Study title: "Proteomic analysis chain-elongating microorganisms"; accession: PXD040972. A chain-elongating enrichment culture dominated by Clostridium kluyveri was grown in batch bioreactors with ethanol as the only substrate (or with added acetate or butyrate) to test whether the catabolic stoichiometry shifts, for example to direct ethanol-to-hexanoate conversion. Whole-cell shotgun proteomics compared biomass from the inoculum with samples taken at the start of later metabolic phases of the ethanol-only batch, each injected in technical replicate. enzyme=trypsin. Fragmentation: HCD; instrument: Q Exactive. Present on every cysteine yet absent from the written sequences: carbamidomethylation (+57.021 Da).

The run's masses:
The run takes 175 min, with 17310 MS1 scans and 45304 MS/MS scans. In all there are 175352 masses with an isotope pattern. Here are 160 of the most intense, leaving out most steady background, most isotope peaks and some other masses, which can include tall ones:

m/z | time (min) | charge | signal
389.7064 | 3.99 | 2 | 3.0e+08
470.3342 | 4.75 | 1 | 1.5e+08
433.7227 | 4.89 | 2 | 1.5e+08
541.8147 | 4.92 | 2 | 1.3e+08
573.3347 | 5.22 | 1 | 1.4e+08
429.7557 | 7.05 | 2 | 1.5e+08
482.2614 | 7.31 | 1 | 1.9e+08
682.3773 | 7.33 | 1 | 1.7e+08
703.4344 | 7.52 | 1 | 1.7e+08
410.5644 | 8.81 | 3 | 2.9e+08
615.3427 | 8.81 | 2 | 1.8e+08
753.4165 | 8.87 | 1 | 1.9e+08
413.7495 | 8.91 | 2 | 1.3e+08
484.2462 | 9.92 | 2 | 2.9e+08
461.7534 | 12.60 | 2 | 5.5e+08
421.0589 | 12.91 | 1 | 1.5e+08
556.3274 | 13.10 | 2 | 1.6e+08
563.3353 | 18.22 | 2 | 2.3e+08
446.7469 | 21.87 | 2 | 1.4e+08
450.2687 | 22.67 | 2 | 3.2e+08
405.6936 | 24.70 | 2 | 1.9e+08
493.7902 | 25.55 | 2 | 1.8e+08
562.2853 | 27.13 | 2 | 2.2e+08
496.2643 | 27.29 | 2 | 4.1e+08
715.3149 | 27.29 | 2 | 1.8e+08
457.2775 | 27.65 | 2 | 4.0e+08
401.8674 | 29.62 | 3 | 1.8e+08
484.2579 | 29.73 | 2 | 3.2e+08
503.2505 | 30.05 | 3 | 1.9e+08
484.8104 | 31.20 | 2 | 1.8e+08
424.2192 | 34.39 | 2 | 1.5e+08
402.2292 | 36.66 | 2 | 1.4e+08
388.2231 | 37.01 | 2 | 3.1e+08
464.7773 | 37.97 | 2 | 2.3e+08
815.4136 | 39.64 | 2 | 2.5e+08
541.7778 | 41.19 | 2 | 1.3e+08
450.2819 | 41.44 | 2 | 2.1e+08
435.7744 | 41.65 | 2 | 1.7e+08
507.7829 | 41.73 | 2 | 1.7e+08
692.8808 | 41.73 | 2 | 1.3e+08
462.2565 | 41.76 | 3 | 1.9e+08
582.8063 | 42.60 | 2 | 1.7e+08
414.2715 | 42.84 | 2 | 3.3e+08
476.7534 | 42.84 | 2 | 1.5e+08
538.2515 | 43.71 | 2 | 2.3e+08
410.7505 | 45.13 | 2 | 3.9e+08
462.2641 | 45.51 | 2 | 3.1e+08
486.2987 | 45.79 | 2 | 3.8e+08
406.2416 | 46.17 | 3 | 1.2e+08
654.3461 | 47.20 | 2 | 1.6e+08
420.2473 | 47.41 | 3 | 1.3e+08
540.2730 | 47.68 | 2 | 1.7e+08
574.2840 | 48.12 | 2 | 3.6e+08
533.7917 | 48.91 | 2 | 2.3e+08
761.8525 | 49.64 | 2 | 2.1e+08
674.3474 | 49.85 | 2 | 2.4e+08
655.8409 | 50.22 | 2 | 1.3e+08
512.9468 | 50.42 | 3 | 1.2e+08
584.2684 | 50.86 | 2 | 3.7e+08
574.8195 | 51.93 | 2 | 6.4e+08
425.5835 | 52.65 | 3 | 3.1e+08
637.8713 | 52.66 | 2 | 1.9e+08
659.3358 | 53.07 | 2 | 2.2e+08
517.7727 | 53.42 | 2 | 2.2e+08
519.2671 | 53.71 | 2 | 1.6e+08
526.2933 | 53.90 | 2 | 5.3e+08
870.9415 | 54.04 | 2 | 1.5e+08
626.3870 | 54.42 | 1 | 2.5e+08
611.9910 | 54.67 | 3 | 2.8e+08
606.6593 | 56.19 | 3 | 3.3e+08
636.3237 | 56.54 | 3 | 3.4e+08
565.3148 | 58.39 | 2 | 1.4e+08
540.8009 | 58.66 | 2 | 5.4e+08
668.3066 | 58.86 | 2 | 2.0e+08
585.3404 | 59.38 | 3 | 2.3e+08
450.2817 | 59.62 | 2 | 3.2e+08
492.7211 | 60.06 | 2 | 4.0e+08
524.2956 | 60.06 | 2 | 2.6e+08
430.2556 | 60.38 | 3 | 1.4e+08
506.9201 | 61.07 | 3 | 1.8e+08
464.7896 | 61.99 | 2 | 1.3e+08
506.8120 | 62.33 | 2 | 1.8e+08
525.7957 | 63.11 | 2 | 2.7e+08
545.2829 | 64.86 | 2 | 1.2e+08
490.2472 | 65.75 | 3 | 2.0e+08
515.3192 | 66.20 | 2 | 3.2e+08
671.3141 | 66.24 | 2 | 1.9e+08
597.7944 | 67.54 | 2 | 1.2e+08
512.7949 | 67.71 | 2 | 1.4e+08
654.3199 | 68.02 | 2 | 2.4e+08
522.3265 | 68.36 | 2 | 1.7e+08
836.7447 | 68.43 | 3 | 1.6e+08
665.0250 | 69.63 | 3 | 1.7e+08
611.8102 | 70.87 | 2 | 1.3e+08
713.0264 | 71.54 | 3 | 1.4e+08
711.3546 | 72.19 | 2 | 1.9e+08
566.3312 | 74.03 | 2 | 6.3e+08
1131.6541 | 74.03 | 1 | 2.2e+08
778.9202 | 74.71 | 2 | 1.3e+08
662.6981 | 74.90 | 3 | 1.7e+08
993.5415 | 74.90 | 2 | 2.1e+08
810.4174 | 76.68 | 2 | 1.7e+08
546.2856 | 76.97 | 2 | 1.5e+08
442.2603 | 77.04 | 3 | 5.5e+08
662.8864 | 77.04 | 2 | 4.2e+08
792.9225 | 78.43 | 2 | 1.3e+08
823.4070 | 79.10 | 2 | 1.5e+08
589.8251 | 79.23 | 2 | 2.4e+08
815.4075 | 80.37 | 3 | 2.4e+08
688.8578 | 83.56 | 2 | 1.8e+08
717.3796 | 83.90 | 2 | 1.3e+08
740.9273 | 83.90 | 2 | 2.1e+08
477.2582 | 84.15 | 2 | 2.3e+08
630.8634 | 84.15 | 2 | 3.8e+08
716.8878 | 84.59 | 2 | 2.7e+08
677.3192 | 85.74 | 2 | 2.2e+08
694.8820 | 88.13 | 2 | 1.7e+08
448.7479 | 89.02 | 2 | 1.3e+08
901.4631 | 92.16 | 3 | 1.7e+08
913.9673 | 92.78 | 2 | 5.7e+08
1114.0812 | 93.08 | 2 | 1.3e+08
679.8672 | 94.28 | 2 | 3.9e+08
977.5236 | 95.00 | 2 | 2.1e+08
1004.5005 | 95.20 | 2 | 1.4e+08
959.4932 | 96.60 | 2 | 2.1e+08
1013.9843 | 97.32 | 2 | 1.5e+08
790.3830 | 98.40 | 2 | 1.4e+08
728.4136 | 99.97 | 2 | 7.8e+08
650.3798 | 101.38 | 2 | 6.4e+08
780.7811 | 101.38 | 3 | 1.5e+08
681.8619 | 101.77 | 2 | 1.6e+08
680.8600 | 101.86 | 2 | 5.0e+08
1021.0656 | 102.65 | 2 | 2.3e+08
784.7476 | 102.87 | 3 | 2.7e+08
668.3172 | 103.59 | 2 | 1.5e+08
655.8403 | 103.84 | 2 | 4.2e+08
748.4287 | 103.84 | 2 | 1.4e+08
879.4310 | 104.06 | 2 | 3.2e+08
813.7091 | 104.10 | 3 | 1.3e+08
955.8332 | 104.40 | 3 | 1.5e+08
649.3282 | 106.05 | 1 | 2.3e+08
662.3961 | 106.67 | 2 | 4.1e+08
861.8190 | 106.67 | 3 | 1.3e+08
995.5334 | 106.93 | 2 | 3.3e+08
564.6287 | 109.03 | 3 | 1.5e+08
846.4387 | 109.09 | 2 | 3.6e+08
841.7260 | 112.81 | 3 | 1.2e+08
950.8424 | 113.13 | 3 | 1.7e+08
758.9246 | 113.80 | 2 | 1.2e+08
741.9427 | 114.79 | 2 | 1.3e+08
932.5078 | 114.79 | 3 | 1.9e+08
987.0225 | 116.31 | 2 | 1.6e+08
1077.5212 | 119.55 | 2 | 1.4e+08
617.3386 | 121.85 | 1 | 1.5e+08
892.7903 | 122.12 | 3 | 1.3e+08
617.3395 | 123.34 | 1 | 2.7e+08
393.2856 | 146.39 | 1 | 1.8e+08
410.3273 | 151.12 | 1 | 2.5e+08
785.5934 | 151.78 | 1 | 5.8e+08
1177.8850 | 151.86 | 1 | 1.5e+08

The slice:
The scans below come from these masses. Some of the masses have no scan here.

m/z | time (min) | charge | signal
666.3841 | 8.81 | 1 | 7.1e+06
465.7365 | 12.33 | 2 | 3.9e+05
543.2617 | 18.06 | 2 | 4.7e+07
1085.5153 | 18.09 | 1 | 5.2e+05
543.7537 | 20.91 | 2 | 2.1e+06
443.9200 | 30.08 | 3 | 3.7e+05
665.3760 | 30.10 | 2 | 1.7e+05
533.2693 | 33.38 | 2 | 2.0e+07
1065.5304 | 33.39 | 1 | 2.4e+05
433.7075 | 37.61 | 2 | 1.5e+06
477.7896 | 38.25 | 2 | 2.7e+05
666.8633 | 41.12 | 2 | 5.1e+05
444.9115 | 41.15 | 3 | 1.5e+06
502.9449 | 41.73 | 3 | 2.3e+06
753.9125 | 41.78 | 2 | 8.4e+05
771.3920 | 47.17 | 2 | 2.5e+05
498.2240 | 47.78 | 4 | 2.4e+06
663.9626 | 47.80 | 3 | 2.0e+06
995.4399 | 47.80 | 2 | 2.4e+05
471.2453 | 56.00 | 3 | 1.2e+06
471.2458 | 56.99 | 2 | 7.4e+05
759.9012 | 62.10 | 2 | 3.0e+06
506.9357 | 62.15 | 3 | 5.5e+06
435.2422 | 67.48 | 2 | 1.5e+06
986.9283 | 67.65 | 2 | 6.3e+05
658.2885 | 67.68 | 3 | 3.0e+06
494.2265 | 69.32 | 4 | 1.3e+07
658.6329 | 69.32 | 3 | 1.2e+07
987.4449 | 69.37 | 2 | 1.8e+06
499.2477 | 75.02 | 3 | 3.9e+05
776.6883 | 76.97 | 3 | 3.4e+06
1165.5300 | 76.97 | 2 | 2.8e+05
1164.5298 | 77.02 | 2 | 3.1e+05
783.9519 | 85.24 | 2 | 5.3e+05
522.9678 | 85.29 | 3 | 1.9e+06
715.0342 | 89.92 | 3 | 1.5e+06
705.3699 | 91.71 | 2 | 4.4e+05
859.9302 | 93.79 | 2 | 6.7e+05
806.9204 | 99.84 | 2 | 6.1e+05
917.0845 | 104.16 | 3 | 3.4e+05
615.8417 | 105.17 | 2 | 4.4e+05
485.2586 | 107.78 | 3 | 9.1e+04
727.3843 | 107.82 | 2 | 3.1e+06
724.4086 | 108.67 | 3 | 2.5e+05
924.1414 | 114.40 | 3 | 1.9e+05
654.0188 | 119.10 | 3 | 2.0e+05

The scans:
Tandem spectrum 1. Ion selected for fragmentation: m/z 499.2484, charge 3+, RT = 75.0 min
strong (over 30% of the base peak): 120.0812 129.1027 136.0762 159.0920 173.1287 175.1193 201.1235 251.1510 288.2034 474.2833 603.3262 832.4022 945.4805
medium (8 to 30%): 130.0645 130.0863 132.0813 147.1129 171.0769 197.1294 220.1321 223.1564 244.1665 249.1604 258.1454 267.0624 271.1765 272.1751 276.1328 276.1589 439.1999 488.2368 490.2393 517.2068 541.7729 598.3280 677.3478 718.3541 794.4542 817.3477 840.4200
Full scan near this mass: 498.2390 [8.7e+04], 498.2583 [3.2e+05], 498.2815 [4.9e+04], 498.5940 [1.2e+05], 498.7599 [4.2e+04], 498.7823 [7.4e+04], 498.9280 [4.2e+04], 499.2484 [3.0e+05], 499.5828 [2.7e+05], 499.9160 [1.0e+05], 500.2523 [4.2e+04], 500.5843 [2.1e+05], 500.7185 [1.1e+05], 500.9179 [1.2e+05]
Proposed sequence: NGELHLNDEWIR
Posterior probability: 0.99
Competing matches: none
Fragment ions: imm(W) at 159.0920; y1 at 175.1193; int LH-CO at 223.1564; int LH at 251.1510; y2-NH3 at 271.1765; b5^2 at 276.1328; y2 at 288.2034; y3 at 474.2833; y8^2 at 541.7729; y4 at 603.3262; y5 at 718.3541; y6 at 832.4022; y7 at 945.4805

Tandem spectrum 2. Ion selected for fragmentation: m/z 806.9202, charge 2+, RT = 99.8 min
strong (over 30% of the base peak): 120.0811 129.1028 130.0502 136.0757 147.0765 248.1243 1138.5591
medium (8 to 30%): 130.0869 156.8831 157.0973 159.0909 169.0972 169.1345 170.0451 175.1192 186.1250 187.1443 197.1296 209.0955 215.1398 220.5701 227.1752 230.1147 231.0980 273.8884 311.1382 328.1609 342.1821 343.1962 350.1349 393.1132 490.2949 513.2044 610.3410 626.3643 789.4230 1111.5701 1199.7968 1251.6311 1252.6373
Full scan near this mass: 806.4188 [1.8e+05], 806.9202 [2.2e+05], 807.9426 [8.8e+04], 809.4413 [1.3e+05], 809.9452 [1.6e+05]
Proposed sequence: GKINNVYFSDILTQ picked at isotope +1
Posterior probability: 0.99
Competing matches: none
Fragment ions: imm(F) at 120.0811; y1-NH3 at 130.0502; imm(Y) at 136.0757; y1 at 147.0765; b2-NH3 at 169.0972; b2 at 186.1250; int LT-CO at 187.1443; int LT-H2O at 197.1296; int LT at 215.1398; int IL at 227.1752; y2-H2O at 230.1147; y2-NH3 at 231.0980; y2 at 248.1243; int YF at 311.1382; int NNV at 328.1609; y3-H2O at 343.1962; int FSD at 350.1349; b6 at 626.3643; b7 at 789.4230; b10 at 1138.5591; b11 at 1251.6311; b11 isotope at 1252.6373

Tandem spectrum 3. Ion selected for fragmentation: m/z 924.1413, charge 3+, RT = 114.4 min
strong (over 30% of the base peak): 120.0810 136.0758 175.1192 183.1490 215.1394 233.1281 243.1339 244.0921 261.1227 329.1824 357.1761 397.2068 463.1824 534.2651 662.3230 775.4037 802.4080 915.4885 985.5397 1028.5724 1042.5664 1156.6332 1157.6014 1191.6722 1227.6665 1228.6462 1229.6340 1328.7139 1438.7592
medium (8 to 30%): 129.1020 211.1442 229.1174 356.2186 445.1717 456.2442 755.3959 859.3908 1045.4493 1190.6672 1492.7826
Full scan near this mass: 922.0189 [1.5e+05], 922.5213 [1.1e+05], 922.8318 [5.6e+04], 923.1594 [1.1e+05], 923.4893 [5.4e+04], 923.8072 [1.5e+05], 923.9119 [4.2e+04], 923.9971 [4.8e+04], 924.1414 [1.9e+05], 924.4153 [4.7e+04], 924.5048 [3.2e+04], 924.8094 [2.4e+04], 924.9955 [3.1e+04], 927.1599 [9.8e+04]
Proposed sequence: GADIVEIGIPYSDPLADGPIIQGSSQR picked at isotope +2
Posterior probability: 0.99
Competing matches: none
Fragment ions: imm(Y) at 136.0758; y1 at 175.1192; int IP-CO at 183.1490; int IP at 211.1442; int EI-CO at 215.1394; int DI at 229.1174; int PY-CO at 233.1281; int EI at 243.1339; b3 at 244.0921; int PY at 261.1227; a4 at 329.1824; b4 at 357.1761; int DPLA at 397.2068; b5 at 456.2442; int PYSD at 463.1824; y5 at 534.2651; y6 at 662.3230; b8 at 755.3959; y7 at 775.4037; y9 at 985.5397; y10 at 1042.5664; y11 at 1157.6014; y12 at 1228.6462; y14 at 1438.7592

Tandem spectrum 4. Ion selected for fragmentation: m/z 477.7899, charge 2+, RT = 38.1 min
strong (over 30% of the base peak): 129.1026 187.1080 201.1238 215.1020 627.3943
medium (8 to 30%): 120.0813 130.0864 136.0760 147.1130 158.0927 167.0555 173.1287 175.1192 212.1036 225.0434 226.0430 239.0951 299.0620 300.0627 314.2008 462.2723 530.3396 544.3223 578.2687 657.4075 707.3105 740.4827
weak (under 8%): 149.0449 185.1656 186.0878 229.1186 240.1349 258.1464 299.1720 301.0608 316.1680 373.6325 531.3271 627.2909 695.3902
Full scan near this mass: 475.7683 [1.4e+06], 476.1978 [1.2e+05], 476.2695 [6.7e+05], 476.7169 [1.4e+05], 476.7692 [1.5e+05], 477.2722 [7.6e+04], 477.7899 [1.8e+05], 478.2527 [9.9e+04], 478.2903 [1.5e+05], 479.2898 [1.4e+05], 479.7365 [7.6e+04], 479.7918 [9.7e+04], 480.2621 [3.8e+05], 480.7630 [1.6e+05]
Proposed sequence: DVLPNLKR
Posterior probability: 0.70
Competing matches: none
Fragment ions: y1-NH3 at 158.0927; y1 at 175.1192; a2 at 187.1080; int PN at 212.1036; b2 at 215.1020; y5^2 at 314.2008; y4 at 530.3396; y5 at 627.3943; y6 at 740.4827

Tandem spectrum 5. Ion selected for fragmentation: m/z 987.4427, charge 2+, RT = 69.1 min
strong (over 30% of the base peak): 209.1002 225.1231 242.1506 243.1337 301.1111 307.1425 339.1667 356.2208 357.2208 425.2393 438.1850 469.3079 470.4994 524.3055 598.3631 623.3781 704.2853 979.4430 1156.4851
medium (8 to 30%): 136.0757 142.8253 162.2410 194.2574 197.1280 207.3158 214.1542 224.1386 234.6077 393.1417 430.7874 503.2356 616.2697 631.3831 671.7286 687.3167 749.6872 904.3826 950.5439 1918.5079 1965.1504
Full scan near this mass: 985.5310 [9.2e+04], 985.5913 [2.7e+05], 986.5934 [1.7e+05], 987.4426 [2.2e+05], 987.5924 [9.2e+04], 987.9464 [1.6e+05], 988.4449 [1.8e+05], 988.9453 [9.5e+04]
Proposed sequence: QLNYDAIHDTVHEMCK
Posterior probability: 0.90
Competing matches: none
Fragment ions: imm(Y) at 136.0757; a2 at 214.1542; b2-H2O at 224.1386; b2-NH3 at 225.1231; b2 at 242.1506; y2 at 307.1425; b3-NH3 at 339.1667; int NYD at 393.1417; y3 at 438.1850; b5-H2O at 616.2697; b6-H2O at 687.3167; y5 at 704.2853; y9 at 1156.4851

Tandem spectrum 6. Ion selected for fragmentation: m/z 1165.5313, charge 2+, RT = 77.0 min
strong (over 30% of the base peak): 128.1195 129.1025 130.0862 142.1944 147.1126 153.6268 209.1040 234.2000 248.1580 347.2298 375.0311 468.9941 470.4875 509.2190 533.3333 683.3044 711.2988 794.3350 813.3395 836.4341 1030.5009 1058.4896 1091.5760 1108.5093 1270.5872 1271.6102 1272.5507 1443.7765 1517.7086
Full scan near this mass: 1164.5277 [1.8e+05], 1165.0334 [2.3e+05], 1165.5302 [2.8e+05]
Proposed sequence: ISDEEHTFVYDNDTESVSIK picked at isotope +2
Posterior probability: 0.80
Competing matches: ISDEEHTFVYDN(deam)DTESVSIK picked at isotope +1, 0.10
A deamidated peptide is hard to tell from a heavier isotope of the unmodified one.
Fragment ions (best match): y1-H2O at 129.1025; y1-NH3 at 130.0862; y1 at 147.1126; y3 at 347.2298; y5 at 533.3333; a6 at 683.3044; b6 at 711.2988; b7-H2O at 794.3350; b9 at 1058.4896; y11 at 1270.5872

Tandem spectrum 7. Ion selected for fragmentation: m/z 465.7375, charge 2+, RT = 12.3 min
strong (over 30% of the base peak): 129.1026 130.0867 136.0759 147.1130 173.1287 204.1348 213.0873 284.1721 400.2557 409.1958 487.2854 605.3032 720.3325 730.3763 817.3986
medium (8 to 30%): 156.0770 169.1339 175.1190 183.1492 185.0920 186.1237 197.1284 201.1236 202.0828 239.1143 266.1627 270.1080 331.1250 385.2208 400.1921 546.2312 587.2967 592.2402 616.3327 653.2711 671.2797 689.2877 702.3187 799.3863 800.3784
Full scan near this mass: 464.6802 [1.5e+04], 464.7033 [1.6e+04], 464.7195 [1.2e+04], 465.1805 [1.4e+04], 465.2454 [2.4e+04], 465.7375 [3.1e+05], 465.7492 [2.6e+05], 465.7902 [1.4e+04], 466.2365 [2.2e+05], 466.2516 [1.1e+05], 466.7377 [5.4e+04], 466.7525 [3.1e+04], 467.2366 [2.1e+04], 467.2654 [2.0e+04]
Proposed sequence: LPDGYTHK
Posterior probability: 0.99
Competing matches: none
Fragment ions: y1-H2O at 129.1026; y1-NH3 at 130.0867; imm(Y) at 136.0759; y1 at 147.1130; a2 at 183.1492; int PD-CO at 185.0920; int PD at 213.0873; int TH at 239.1143; y2-H2O at 266.1627; int PDG at 270.1080; y2 at 284.1721; y3 at 385.2208; y7-H2O^2 at 400.1921; y7^2 at 409.1958; y5-H2O at 587.2967; y5 at 605.3032; int PDGYTH at 671.2797; y6-H2O at 702.3187; y6 at 720.3325

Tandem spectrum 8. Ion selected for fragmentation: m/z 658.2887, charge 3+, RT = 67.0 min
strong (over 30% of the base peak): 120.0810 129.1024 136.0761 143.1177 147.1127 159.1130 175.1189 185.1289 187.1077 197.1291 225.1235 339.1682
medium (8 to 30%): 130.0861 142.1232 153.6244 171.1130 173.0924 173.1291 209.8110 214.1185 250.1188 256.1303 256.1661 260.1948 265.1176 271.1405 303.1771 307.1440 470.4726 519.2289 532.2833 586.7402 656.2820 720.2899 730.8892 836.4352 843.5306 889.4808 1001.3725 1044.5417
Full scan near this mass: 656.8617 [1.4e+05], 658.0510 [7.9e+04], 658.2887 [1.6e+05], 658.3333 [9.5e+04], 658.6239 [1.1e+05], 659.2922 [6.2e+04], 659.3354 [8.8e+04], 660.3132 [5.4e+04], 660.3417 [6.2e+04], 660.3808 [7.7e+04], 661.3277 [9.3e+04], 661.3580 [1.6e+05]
Proposed sequence: (pyro)-QLNYDAIHDTVHEM(ox)CK
Posterior probability: 0.90
Competing matches: none
Fragment ions: y1-H2O at 129.1024; y1-NH3 at 130.0861; imm(Y) at 136.0761; y1 at 147.1127; a2 at 197.1291; b2 at 225.1235; y2 at 307.1440; b3 at 339.1682; y9^2 at 586.7402; y5-CH4SO at 656.2820; y5 at 720.2899

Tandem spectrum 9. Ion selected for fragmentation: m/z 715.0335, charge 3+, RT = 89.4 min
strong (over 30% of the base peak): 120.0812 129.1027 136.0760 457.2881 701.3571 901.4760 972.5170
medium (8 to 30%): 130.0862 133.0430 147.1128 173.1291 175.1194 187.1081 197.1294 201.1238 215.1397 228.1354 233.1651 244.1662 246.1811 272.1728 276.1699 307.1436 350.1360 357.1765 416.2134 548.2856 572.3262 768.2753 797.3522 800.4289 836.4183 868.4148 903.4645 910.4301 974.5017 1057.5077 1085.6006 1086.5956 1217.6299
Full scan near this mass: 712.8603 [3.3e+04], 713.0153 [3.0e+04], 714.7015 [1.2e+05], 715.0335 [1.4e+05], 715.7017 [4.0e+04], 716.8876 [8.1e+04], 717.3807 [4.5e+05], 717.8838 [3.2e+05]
Proposed sequence: IFKEN(deam)GYGFLATVEDGKPR picked at isotope +1
Posterior probability: 0.90
Competing matches: none
Fragment ions: imm(F) at 120.0812; imm(Y) at 136.0760; int TV-CO at 173.1291; y1 at 175.1194; int TV at 201.1238; a2 at 233.1651; y2 at 272.1728; int FK at 276.1699; y4 at 457.2881; y5 at 572.3262; y6 at 701.3571; y7 at 800.4289; y16-H2O^2 at 868.4148; y8 at 901.4760; b8 at 910.4301; y9 at 972.5170; b9 at 1057.5077; y10 at 1085.6006; y10 isotope at 1086.5956

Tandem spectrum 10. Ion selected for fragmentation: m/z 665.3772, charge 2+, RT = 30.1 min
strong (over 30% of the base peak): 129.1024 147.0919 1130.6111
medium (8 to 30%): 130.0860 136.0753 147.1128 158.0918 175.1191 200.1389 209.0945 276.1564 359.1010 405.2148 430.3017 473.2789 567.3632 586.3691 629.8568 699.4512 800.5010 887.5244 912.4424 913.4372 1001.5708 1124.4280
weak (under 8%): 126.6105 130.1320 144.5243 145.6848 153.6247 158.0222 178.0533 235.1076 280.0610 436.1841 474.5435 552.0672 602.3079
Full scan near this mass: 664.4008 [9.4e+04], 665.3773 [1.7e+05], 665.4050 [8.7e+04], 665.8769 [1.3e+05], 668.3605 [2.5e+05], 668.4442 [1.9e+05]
Proposed sequence: AKENSTILQVAR
Posterior probability: 0.99
Competing matches: none
Fragment ions: y1-NH3 at 158.0918; y1 at 175.1191; b2 at 200.1389; y4 at 473.2789; y5 at 586.3691; y11^2 at 629.8568; y6 at 699.4512; y7 at 800.5010; y8 at 887.5244; y9 at 1001.5708; y10 at 1130.6111

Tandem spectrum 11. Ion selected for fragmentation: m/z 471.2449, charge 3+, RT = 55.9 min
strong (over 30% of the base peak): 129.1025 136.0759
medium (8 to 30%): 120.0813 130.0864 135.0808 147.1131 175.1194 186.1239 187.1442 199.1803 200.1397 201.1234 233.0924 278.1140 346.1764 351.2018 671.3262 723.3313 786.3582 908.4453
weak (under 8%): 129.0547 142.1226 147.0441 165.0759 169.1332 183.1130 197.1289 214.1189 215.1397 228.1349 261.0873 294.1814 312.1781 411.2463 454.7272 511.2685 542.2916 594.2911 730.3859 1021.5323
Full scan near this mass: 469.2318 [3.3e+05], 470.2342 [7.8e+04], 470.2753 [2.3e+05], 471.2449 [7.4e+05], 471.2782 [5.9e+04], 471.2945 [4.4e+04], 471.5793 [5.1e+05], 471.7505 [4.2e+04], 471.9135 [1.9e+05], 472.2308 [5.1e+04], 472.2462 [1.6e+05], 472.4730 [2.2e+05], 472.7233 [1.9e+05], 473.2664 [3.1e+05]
Proposed sequence: YNLLGKENEGFK
Posterior probability: 0.99
Competing matches: none
Fragment ions: imm(F) at 120.0813; y1-H2O at 129.1025; y1-NH3 at 130.0864; imm(Y) at 136.0759; y1 at 147.1131; int GK at 186.1239; int NL-CO at 200.1397; int NL at 228.1349; b2-NH3 at 261.0873; b2 at 278.1140; y2 at 294.1814; y3 at 351.2018; y8^2 at 454.7272; y9^2 at 511.2685; y5 at 594.2911; y6 at 723.3313; y8 at 908.4453; y9 at 1021.5323

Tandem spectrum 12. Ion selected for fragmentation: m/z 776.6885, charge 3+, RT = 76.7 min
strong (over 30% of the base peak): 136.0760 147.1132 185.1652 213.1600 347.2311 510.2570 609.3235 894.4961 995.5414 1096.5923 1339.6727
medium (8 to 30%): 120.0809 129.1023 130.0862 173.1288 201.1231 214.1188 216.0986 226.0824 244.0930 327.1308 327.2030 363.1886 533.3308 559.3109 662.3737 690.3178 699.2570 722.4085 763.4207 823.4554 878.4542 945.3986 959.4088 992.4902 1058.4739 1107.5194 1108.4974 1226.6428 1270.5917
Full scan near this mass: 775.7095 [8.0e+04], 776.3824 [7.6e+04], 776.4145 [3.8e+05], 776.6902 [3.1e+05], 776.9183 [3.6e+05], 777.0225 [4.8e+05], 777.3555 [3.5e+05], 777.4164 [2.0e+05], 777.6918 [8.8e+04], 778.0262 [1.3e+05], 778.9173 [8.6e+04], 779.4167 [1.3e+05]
Proposed sequence: ISDEEHTFVYDNDTESVSIK
Posterior probability: 0.99
Competing matches: none
Fragment ions: imm(F) at 120.0809; y1-H2O at 129.1023; y1-NH3 at 130.0862; imm(Y) at 136.0760; y1 at 147.1132; a2 at 173.1288; b2 at 201.1231; y3 at 347.2311; y5 at 533.3308; y6 at 662.3737; y7 at 763.4207; y8 at 878.4542; b8 at 959.4088; y9 at 992.4902; b9 at 1058.4739; y10 at 1107.5194; y11 at 1270.5917

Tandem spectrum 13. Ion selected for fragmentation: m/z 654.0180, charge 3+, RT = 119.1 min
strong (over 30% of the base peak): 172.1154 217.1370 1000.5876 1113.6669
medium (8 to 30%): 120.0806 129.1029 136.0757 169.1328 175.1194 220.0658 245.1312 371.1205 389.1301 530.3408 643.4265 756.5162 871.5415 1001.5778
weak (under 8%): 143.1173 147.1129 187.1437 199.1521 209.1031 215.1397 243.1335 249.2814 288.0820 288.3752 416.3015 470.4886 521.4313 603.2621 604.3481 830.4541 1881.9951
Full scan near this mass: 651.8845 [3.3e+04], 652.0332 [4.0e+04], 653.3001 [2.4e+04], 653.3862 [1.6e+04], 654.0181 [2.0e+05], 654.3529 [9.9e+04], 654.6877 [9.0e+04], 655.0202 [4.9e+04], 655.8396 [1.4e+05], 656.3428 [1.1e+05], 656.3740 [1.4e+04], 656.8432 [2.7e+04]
Proposed sequence: MITN(deam)GDTILEDLINLKR
Posterior probability: 0.90
Competing matches: none
Fragment ions: y1 at 175.1194; int IT-CO at 187.1437; int IT at 215.1397; a2 at 217.1370; int LE at 243.1335; b2 at 245.1312; int N(deam)GD at 288.0820; int TN(deam)GD at 389.1301; y3 at 416.3015; y4 at 530.3408; y5 at 643.4265; y6 at 756.5162; y7 at 871.5415; y8 at 1000.5876; y9 at 1113.6669

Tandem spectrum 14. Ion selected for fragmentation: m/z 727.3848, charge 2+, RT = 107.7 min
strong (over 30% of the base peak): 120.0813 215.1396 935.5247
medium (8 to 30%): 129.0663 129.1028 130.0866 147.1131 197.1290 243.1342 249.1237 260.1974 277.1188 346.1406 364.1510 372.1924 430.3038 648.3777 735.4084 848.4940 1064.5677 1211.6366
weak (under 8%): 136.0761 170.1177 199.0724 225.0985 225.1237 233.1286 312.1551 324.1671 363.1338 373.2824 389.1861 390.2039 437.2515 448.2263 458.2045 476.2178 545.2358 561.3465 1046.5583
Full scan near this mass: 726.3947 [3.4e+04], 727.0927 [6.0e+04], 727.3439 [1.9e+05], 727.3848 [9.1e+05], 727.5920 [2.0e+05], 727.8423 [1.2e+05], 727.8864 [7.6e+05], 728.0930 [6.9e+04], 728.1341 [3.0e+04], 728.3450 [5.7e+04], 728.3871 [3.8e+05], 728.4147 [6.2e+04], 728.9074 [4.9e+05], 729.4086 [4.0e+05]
Proposed sequence: EIFESLSSMGIIK
Posterior probability: 0.99
Competing matches: none
Fragment ions: imm(F) at 120.0813; y1-H2O at 129.1028; y1-NH3 at 130.0866; y1 at 147.1131; a2 at 215.1396; b2-H2O at 225.1237; b2 at 243.1342; int FE-CO at 249.1237; y2 at 260.1974; int FE at 277.1188; int FES-H2O at 346.1406; int SSMG at 363.1338; int FES at 364.1510; b3-H2O at 372.1924; y3 at 373.2824; int SMGI at 389.1861; b3 at 390.2039; y4 at 430.3038; y5 at 561.3465; y6 at 648.3777; y7 at 735.4084; y8 at 848.4940; y9 at 935.5247; y10-H2O at 1046.5583; y10 at 1064.5677; y11 at 1211.6366

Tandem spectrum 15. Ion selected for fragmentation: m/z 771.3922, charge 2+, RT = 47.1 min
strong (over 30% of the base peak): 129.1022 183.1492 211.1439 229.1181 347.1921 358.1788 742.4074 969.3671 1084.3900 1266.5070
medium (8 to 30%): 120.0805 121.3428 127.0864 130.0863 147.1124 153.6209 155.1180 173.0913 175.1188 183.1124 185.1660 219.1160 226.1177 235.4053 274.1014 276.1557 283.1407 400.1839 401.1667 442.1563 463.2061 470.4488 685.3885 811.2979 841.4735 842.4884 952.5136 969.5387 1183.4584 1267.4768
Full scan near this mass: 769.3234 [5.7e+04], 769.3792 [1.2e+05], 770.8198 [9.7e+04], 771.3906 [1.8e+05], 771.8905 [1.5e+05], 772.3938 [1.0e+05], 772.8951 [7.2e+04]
Proposed sequence: IDGDTAQVGPQIAEK
Posterior probability: 0.99
Competing matches: none
Fragment ions: y1-H2O at 129.1022; y1-NH3 at 130.0863; y1 at 147.1124; b2 at 229.1181; int GDT at 274.1014; y2 at 276.1557; int GPQ at 283.1407; y3 at 347.1921; b4 at 401.1667; y6 at 685.3885; y7 at 742.4074; y8 at 841.4735; y9-NH3 at 952.5136; y9 at 969.5387

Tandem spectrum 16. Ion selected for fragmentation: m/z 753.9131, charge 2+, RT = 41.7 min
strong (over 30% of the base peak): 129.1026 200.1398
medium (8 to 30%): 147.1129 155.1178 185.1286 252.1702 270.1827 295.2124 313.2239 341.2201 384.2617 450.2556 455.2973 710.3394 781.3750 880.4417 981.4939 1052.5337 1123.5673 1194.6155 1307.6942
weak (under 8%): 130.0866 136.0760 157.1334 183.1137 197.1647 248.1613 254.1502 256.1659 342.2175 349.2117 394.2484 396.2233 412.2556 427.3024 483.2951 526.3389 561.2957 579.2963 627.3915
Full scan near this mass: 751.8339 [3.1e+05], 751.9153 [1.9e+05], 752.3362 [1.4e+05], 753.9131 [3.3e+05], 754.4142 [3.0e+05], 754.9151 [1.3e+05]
Proposed sequence: AKLAAATVAMETTTK
Posterior probability: 0.99
Competing matches: none
Fragment ions: y1-H2O at 129.1026; y1-NH3 at 130.0866; y1 at 147.1129; int LA-CO at 157.1334; b2-NH3 at 183.1137; int LA at 185.1286; b2 at 200.1398; y2 at 248.1613; int LAA at 256.1659; b3-H2O at 295.2124; b3 at 313.2239; y3 at 349.2117; b4 at 384.2617; a5 at 427.3024; y4 at 450.2556; b5 at 455.2973; b6 at 526.3389; y5-H2O at 561.2957; y5 at 579.2963; b7 at 627.3915; y6 at 710.3394; y7 at 781.3750; y8 at 880.4417; y9 at 981.4939; y10 at 1052.5337; y11 at 1123.5673; y12 at 1194.6155; y13 at 1307.6942

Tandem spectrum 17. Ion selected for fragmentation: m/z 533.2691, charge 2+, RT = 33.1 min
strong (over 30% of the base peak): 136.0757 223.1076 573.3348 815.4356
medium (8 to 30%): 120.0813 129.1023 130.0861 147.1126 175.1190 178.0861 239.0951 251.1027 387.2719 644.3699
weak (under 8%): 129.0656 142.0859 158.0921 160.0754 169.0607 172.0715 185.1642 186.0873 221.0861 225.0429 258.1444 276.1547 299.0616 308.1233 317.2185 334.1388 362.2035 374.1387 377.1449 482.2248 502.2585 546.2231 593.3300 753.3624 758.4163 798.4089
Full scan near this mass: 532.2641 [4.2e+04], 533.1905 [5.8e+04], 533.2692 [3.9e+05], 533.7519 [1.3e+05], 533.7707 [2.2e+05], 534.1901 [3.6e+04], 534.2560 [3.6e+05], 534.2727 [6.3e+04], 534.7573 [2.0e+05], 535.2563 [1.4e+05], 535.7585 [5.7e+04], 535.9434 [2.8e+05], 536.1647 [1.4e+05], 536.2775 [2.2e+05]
Proposed sequence: SYGNAGEVIR
Posterior probability: 0.99
Competing matches: none
Fragment ions: int AG at 129.0656; imm(Y) at 136.0757; y1-NH3 at 158.0921; int GN at 172.0715; y1 at 175.1190; int NA at 186.0873; a2 at 223.1076; b2 at 251.1027; b3 at 308.1233; y3 at 387.2719; y5 at 573.3348; y6 at 644.3699; y7 at 758.4163; y8-NH3 at 798.4089; y8 at 815.4356

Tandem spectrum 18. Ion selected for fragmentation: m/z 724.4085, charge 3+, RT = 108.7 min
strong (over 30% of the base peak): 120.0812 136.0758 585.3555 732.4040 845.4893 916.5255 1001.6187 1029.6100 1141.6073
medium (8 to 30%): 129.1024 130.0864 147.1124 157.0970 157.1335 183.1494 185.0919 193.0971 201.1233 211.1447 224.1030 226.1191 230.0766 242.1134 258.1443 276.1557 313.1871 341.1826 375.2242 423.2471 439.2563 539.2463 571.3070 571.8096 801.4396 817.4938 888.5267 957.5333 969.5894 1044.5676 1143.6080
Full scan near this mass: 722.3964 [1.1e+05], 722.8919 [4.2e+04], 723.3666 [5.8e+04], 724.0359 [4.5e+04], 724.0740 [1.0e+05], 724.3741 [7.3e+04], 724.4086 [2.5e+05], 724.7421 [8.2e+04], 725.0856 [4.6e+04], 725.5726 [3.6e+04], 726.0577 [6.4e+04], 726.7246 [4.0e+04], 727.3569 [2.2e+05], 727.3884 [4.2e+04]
Proposed sequence: RSDLIFLALPSGVSEPIVEK picked at isotope +1
Posterior probability: 0.99
Competing matches: none
Fragment ions: imm(F) at 120.0812; y1-H2O at 129.1024; y1-NH3 at 130.0864; y1 at 147.1124; int GV at 157.0970; int LP-CO at 183.1494; int PS at 185.0919; int LP at 211.1447; int PSG-H2O at 224.1030; int PSG at 242.1134; y2-H2O at 258.1443; y2 at 276.1557; int PSGV at 341.1826; y3 at 375.2242; b7^2 at 423.2471; int EPIV at 439.2563; y11^2 at 571.3070; y11^2 isotope at 571.8096; y5 at 585.3555; b6 at 732.4040; y7 at 801.4396; a7 at 817.4938; b7 at 845.4893; a8 at 888.5267; b8 at 916.5255; y9 at 957.5333; a9 at 1001.6187; b9 at 1029.6100; y10 at 1044.5676; y11 at 1141.6073

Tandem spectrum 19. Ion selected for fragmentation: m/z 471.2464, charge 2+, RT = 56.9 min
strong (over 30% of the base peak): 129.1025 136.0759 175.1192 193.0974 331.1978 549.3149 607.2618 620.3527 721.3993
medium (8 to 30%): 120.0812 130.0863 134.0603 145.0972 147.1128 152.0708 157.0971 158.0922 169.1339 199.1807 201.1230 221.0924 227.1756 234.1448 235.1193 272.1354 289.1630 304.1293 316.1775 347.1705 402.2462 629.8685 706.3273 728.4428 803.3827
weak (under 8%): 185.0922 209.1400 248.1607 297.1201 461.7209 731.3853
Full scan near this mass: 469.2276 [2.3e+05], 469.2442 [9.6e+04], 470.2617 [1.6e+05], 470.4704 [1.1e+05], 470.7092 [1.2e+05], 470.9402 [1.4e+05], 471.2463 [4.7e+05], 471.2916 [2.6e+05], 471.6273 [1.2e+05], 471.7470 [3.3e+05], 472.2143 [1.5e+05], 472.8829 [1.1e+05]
Proposed sequence: GYTAFLNR
Posterior probability: 0.99
Competing matches: none
Fragment ions: imm(F) at 120.0812; imm(Y) at 136.0759; y1-NH3 at 158.0922; y1 at 175.1192; a2 at 193.0974; b2 at 221.0924; y2-NH3 at 272.1354; y2 at 289.1630; b3-H2O at 304.1293; y3 at 402.2462; y4 at 549.3149; y5 at 620.3527; y6 at 721.3993

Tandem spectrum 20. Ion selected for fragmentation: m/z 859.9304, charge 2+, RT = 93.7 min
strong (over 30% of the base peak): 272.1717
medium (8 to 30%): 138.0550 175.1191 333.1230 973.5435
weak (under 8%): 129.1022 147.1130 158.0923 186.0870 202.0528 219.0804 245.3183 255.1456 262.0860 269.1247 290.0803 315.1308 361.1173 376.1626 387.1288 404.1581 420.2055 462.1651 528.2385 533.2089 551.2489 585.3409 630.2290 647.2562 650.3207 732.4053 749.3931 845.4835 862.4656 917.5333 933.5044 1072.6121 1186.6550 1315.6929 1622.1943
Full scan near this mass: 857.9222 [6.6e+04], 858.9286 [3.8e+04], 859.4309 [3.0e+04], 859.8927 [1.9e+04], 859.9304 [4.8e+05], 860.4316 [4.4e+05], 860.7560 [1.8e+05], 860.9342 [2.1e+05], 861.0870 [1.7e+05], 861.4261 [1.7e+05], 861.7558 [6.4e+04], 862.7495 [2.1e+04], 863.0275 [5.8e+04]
Proposed sequence: AM(ox)NAENVGALFVVDPR
Posterior probability: 0.99
Competing matches: none
Fragment ions: y1-NH3 at 158.0923; y1 at 175.1191; int NA at 186.0870; b2 at 219.0804; y2-NH3 at 255.1456; int M(ox)N at 262.0860; b3-CH4SO at 269.1247; y2 at 272.1717; int NAE at 315.1308; b3 at 333.1230; a4 at 376.1626; b4-NH3 at 387.1288; b4 at 404.1581; int M(ox)NAE at 462.1651; b5 at 533.2089; y5 at 585.3409; b6-NH3 at 630.2290; b6 at 647.2562; y6 at 732.4053; y7 at 845.4835; y9 at 973.5435; y10 at 1072.6121; y11 at 1186.6550; y12 at 1315.6929

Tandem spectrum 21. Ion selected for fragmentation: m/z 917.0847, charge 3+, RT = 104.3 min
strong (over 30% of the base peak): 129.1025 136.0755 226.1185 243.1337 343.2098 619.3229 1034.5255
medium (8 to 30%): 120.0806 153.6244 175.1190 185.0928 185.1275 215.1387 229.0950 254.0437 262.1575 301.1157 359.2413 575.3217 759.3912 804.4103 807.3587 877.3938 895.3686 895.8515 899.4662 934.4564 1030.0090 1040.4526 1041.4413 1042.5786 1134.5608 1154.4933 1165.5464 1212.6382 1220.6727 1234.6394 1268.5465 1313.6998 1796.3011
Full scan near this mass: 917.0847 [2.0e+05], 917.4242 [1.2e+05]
Proposed sequence: RAWYNDAYNNLTTACSLDPNNFK picked at isotope +1
Posterior probability: 0.90
Competing matches: none
Fragment ions: imm(F) at 120.0806; y1-H2O at 129.1025; imm(Y) at 136.0755; int NDA at 301.1157; y5 at 619.3229; b7 at 877.3938; y8 at 934.4564; b8 at 1040.4526; b9 at 1154.4933; y10 at 1165.5464; b10 at 1268.5465

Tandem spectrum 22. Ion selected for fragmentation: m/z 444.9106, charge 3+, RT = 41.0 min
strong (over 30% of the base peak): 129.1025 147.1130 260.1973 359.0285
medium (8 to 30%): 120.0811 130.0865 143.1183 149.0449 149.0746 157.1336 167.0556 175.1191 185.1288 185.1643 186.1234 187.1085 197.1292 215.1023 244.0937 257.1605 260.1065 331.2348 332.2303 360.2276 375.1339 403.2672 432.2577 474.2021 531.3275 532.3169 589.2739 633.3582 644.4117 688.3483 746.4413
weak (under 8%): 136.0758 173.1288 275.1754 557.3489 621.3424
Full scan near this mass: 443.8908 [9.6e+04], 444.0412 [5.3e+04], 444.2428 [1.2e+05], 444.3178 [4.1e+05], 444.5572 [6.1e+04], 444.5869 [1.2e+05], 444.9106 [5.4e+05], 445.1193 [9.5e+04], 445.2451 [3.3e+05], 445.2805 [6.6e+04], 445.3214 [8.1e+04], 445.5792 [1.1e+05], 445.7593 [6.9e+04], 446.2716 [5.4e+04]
Proposed sequence: MQDVILTEAGKK
Posterior probability: 0.99
Competing matches: none
Fragment ions: y1-H2O at 129.1025; y1-NH3 at 130.0865; y1 at 147.1130; int AGK at 257.1605; b2 at 260.1065; y3 at 332.2303; b3 at 375.1339; y4 at 403.2672; b4 at 474.2021; y6 at 633.3582; y7 at 746.4413

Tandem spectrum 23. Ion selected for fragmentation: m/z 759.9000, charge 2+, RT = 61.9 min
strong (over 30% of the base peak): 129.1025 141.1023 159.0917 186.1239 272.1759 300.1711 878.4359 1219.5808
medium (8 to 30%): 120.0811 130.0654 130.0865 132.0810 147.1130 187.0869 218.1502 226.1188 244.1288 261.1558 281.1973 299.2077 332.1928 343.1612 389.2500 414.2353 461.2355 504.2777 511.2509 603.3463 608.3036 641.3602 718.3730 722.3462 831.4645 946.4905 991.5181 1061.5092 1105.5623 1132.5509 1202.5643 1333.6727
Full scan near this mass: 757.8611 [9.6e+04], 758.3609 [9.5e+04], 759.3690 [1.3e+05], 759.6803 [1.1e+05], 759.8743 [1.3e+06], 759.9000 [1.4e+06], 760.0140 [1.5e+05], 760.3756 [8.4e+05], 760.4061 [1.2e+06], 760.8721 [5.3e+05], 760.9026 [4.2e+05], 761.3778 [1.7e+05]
Proposed sequence: GKLDNLGVNFENAK
Posterior probability: 0.99
Competing matches: none
Fragment ions: imm(F) at 120.0811; y1-H2O at 129.1025; y1-NH3 at 130.0865; y1 at 147.1130; b2 at 186.1239; y2 at 218.1502; b3-H2O at 281.1973; b3 at 299.2077; y3 at 332.1928; int LDN at 343.1612; b4 at 414.2353; y4 at 461.2355; b5-NH3 at 511.2509; y5 at 608.3036; b6 at 641.3602; y6 at 722.3462; y8 at 878.4359; y9 at 991.5181; y10 at 1105.5623; y12 at 1333.6727
Another precursor seems to contribute: IWSADDLDVDKNK, charge 2, m/z 759.87; its peaks: y2 at 261.1558; b2 at 300.1711; y3 at 389.2500; y4 at 504.2777; y5 at 603.3463; y6 at 718.3730; y9 at 1061.5092; y10 at 1132.5509; y11 at 1219.5808

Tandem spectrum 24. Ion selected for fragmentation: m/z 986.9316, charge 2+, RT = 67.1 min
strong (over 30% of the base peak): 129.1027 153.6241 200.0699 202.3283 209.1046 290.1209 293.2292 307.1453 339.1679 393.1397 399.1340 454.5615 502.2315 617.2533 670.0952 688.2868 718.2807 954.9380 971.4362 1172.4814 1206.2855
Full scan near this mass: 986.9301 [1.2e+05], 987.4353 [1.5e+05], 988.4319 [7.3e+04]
Proposed sequence: (pyro)-QLNYDAIHDTVHEM(ox)CK
Posterior probability: 0.90
Competing matches: none
Fragment ions: y1-H2O at 129.1027; y2-NH3 at 290.1209; y2 at 307.1453; b3 at 339.1679; int NYD at 393.1397; b4 at 502.2315; b5 at 617.2533; b6 at 688.2868; prec-CH4SO^2 at 954.9380; y9 at 1172.4814

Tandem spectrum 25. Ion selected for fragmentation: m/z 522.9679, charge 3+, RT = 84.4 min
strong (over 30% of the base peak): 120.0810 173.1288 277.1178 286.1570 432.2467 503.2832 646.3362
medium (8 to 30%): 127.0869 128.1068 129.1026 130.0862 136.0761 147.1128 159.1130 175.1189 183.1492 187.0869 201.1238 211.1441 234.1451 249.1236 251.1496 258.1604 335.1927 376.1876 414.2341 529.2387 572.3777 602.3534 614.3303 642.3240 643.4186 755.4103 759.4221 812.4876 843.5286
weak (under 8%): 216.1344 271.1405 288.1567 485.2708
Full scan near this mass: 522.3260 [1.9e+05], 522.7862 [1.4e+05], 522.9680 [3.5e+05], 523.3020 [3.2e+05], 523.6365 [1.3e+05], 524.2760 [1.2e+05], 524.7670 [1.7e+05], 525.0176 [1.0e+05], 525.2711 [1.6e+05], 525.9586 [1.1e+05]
Proposed sequence: YEVHLIPLVAPTSK
Posterior probability: 0.99
Competing matches: none
Fragment ions: y1-H2O at 129.1026; y1-NH3 at 130.0862; imm(Y) at 136.0761; y1 at 147.1128; y2-H2O at 216.1344; y2 at 234.1451; y3 at 335.1927; y4-H2O at 414.2341; y4 at 432.2467; y5-H2O at 485.2708; y5 at 503.2832; b4 at 529.2387; y6 at 602.3534; a5 at 614.3303; b5 at 642.3240; b6 at 755.4103; y8 at 812.4876

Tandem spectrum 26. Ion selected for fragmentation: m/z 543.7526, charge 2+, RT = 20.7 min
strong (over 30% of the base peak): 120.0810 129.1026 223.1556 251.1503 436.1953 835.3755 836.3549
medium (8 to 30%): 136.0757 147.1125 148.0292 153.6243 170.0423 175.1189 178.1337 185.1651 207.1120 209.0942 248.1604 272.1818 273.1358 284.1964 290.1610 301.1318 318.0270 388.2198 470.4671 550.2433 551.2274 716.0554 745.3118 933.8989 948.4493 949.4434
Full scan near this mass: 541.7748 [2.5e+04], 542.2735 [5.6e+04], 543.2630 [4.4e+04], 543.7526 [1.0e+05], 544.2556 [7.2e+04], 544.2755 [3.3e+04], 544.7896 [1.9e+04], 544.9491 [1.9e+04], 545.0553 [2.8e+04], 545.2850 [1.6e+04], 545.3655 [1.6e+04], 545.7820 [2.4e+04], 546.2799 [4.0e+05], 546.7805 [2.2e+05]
Proposed sequence: HLGLDN(deam)TCR
Posterior probability: 0.98
Competing matches: none
Fragment ions: y1 at 175.1189; a2 at 223.1556; b2 at 251.1503; int LGL at 284.1964; b3-H2O at 290.1610; y3 at 436.1953; y4 at 551.2274; y7 at 836.3549; y8 at 949.4434

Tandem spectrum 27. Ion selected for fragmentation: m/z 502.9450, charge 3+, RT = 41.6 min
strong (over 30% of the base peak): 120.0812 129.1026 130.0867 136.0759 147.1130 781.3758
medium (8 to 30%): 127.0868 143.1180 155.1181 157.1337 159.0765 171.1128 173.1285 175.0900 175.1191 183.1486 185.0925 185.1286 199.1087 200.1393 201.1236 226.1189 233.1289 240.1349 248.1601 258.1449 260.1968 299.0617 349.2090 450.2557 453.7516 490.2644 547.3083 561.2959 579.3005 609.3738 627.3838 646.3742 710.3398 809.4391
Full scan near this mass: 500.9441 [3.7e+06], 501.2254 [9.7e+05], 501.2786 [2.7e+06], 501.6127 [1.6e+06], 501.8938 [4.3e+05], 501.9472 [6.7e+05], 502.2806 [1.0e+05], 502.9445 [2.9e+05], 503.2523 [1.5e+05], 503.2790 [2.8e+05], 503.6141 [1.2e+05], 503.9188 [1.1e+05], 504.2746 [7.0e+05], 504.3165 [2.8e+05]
Same neutral mass as scan 16, at another charge and at about the same time. Recurring here: that scan's b7, y1, y2, y3, y4, y5, y6 and y7.
Proposed sequence: AKLAAATVAMETTTK
Posterior probability: 0.99
Competing matches: none
Fragment ions: y1-H2O at 129.1026; y1-NH3 at 130.0867; y1 at 147.1130; b2 at 200.1393; y2 at 248.1601; y3 at 349.2090; y4 at 450.2557; y5 at 579.3005; b7-H2O at 609.3738; b7 at 627.3838; y6 at 710.3398; y7 at 781.3758

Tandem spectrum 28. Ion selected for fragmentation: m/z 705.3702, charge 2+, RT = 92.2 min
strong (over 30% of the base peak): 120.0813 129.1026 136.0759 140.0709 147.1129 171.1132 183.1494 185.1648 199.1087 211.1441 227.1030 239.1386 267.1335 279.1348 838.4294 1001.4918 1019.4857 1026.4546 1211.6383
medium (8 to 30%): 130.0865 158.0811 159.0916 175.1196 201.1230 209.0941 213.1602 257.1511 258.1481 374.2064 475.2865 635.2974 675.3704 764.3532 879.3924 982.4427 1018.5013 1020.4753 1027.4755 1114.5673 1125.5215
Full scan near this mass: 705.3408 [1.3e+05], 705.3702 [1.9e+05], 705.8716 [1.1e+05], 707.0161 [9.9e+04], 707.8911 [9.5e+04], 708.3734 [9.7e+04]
Proposed sequence: PTPLYYAENLTK
Posterior probability: 0.99
Competing matches: none
Fragment ions: y1-H2O at 129.1026; y1-NH3 at 130.0865; imm(Y) at 136.0759; y1 at 147.1129; a2 at 171.1132; b2 at 199.1087; int PLY at 374.2064; y4 at 475.2865; y6 at 675.3704; y7 at 838.4294; y8 at 1001.4918; y9 at 1114.5673; y10 at 1211.6383

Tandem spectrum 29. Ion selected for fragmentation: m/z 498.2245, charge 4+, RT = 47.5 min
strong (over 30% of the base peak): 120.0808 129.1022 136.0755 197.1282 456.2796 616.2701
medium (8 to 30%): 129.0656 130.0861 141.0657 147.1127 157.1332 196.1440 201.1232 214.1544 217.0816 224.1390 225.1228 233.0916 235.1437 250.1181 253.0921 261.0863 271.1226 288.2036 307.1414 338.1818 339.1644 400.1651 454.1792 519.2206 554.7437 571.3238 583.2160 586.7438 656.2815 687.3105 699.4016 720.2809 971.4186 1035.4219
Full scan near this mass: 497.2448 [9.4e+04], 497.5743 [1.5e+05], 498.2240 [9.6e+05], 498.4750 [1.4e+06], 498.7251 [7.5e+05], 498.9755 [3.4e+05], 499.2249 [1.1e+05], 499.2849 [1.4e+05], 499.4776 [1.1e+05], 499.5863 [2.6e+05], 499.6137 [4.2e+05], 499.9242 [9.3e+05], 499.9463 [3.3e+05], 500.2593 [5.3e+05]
Against scan 5, this peptide measures about 16.00 Da heavier. Recurring here: that scan's y2. Moved by the same mass: that scan's y3 to 454.1792, y5 to 720.2809.
Proposed sequence: QLNYDAIHDTVHEM(ox)CK
Posterior probability: 0.90
Competing matches: none
Fragment ions: y1-H2O at 129.1022; y1-NH3 at 130.0861; imm(Y) at 136.0755; y1 at 147.1127; a2 at 214.1544; b2-H2O at 224.1390; b2-NH3 at 225.1228; y2 at 307.1414; b3-H2O at 338.1818; b3-NH3 at 339.1644; y3 at 454.1792; y4-CH4SO at 519.2206; y9-CH4SO^2 at 554.7437; y4 at 583.2160; y9^2 at 586.7438; b5-H2O at 616.2701; y5-CH4SO at 656.2815; b6-H2O at 687.3105; y5 at 720.2809; y8-CH4SO at 971.4186; y8 at 1035.4219

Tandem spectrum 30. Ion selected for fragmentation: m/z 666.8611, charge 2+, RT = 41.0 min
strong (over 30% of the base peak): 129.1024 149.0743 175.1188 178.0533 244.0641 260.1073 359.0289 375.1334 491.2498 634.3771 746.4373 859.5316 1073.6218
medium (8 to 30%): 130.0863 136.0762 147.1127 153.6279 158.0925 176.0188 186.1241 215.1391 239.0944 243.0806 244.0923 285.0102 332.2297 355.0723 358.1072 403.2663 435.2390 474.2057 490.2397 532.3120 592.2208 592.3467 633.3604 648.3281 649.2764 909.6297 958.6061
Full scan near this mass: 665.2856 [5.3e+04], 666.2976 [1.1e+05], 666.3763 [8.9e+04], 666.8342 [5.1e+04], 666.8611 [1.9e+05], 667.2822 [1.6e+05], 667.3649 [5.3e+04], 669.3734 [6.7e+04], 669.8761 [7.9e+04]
Same neutral mass as scan 22, in a different charge state and at about the same time. The peaks in common include that scan's b2, b3, b4, y1, y3, y4, y6 and y7.
Proposed sequence: MQDVILTEAGKK
Posterior probability: 0.99
Competing matches: none
Fragment ions: y1-H2O at 129.1024; y1-NH3 at 130.0863; y1 at 147.1127; b2-NH3 at 243.0806; b2 at 260.1073; y3 at 332.2297; b3-NH3 at 358.1072; b3 at 375.1334; y4 at 403.2663; b4 at 474.2057; y5 at 532.3120; y11-H2O^2 at 592.3467; y6 at 633.3604; y7 at 746.4373; y8 at 859.5316; y9 at 958.6061; y10 at 1073.6218

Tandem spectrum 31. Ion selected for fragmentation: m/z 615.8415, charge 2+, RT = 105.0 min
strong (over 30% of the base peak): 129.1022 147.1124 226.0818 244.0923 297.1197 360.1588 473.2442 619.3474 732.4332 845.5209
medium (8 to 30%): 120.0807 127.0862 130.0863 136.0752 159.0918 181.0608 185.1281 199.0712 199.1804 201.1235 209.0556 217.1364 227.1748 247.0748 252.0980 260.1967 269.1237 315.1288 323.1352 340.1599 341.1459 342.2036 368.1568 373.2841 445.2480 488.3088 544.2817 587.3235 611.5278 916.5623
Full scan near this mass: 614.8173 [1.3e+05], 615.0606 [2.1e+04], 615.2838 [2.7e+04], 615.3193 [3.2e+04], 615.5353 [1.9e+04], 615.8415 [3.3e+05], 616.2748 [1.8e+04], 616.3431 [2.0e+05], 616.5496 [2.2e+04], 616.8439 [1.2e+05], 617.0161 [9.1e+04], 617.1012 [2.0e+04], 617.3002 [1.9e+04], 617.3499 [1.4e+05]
Proposed sequence: ENAAIIMDILK
Posterior probability: 0.99
Competing matches: none
Fragment ions: y1-H2O at 129.1022; y1-NH3 at 130.0863; y1 at 147.1124; int AI at 185.1281; int II-CO at 199.1804; b2-H2O at 226.0818; int II at 227.1748; b2 at 244.0923; int MD at 247.0748; y2 at 260.1967; b3-H2O at 297.1197; b3 at 315.1288; int DIL at 342.2036; int IMD at 360.1588; b4-H2O at 368.1568; y3 at 373.2841; int IIMD at 473.2442; y4 at 488.3088; y5 at 619.3474; y6 at 732.4332; y7 at 845.5209; y8 at 916.5623

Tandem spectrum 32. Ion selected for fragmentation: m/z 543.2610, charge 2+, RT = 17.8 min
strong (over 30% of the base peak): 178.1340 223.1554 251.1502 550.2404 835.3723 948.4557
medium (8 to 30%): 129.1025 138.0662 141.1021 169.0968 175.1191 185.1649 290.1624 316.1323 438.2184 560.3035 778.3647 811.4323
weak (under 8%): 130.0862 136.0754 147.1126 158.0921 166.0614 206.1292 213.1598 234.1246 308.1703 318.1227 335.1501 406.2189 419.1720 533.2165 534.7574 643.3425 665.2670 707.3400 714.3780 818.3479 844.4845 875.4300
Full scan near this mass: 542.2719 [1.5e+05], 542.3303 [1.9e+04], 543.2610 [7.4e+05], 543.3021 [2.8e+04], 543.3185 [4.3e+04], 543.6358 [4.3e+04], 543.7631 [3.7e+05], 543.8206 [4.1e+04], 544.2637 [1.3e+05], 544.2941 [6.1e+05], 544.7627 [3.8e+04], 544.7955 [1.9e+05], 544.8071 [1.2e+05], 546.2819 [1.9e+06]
Against scan 26, this peptide measures about 0.98 Da lighter. Shared peaks include that scan's b2 and y1. Shifted by that mass: scan 26's y4 to 550.2404, y7 to 835.3723, y8 to 948.4557.
Proposed sequence: HLGLDNTCR
Posterior probability: 0.99
Competing matches: none
Fragment ions: y1-NH3 at 158.0921; y1 at 175.1191; a2 at 223.1554; b2 at 251.1502; b3-H2O at 290.1624; b3 at 308.1703; y2-NH3 at 318.1227; y2 at 335.1501; y3-NH3 at 419.1720; y4-NH3 at 533.2165; y4 at 550.2404; y5 at 665.2670; y7-NH3 at 818.3479; y7 at 835.3723; y8 at 948.4557

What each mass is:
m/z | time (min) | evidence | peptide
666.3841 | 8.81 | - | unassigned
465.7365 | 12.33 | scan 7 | LPDGYTHK
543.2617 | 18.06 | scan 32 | HLGLDNTCR
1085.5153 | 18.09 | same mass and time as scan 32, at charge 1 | HLGLDNTCR
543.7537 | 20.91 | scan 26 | HLGLDN(deam)TCR
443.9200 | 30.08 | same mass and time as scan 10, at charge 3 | AKENSTILQVAR
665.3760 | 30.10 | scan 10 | AKENSTILQVAR
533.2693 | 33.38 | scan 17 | SYGNAGEVIR
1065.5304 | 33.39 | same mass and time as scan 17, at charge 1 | SYGNAGEVIR
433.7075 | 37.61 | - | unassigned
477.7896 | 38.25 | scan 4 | DVLPNLKR (uncertain)
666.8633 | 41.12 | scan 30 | MQDVILTEAGKK
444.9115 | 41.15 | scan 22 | MQDVILTEAGKK
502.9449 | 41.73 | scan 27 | AKLAAATVAMETTTK
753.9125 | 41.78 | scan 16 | AKLAAATVAMETTTK
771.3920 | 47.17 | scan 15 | IDGDTAQVGPQIAEK
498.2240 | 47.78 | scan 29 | QLNYDAIHDTVHEM(ox)CK
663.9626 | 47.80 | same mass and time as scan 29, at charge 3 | QLNYDAIHDTVHEM(ox)CK
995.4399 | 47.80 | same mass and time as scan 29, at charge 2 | QLNYDAIHDTVHEM(ox)CK
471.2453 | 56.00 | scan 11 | YNLLGKENEGFK
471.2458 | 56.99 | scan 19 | GYTAFLNR
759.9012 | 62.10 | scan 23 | GKLDNLGVNFENAK
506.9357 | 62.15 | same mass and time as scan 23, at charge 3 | GKLDNLGVNFENAK
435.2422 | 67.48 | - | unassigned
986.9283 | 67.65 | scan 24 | (pyro)-QLNYDAIHDTVHEM(ox)CK
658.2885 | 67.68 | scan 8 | (pyro)-QLNYDAIHDTVHEM(ox)CK
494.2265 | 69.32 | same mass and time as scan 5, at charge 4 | QLNYDAIHDTVHEMCK
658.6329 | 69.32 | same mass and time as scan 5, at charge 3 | QLNYDAIHDTVHEMCK
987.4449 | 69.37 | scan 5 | QLNYDAIHDTVHEMCK
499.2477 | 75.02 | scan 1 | NGELHLNDEWIR
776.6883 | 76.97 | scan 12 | ISDEEHTFVYDNDTESVSIK
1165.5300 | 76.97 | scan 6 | ISDEEHTFVYDNDTESVSIK picked at isotope +2 (uncertain)
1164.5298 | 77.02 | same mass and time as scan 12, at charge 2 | ISDEEHTFVYDNDTESVSIK
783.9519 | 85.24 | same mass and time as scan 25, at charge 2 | YEVHLIPLVAPTSK
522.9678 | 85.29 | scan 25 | YEVHLIPLVAPTSK
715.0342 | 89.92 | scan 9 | IFKEN(deam)GYGFLATVEDGKPR picked at isotope +1
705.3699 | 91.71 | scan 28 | PTPLYYAENLTK
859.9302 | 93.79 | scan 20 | AM(ox)NAENVGALFVVDPR
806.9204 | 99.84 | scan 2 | GKINNVYFSDILTQ picked at isotope +1
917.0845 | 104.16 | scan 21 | RAWYNDAYNNLTTACSLDPNNFK picked at isotope +1
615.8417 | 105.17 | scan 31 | ENAAIIMDILK
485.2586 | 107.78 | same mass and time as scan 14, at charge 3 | EIFESLSSMGIIK
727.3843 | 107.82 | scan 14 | EIFESLSSMGIIK
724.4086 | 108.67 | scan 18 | RSDLIFLALPSGVSEPIVEK picked at isotope +1
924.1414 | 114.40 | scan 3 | GADIVEIGIPYSDPLADGPIIQGSSQR picked at isotope +2
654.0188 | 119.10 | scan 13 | MITN(deam)GDTILEDLINLKR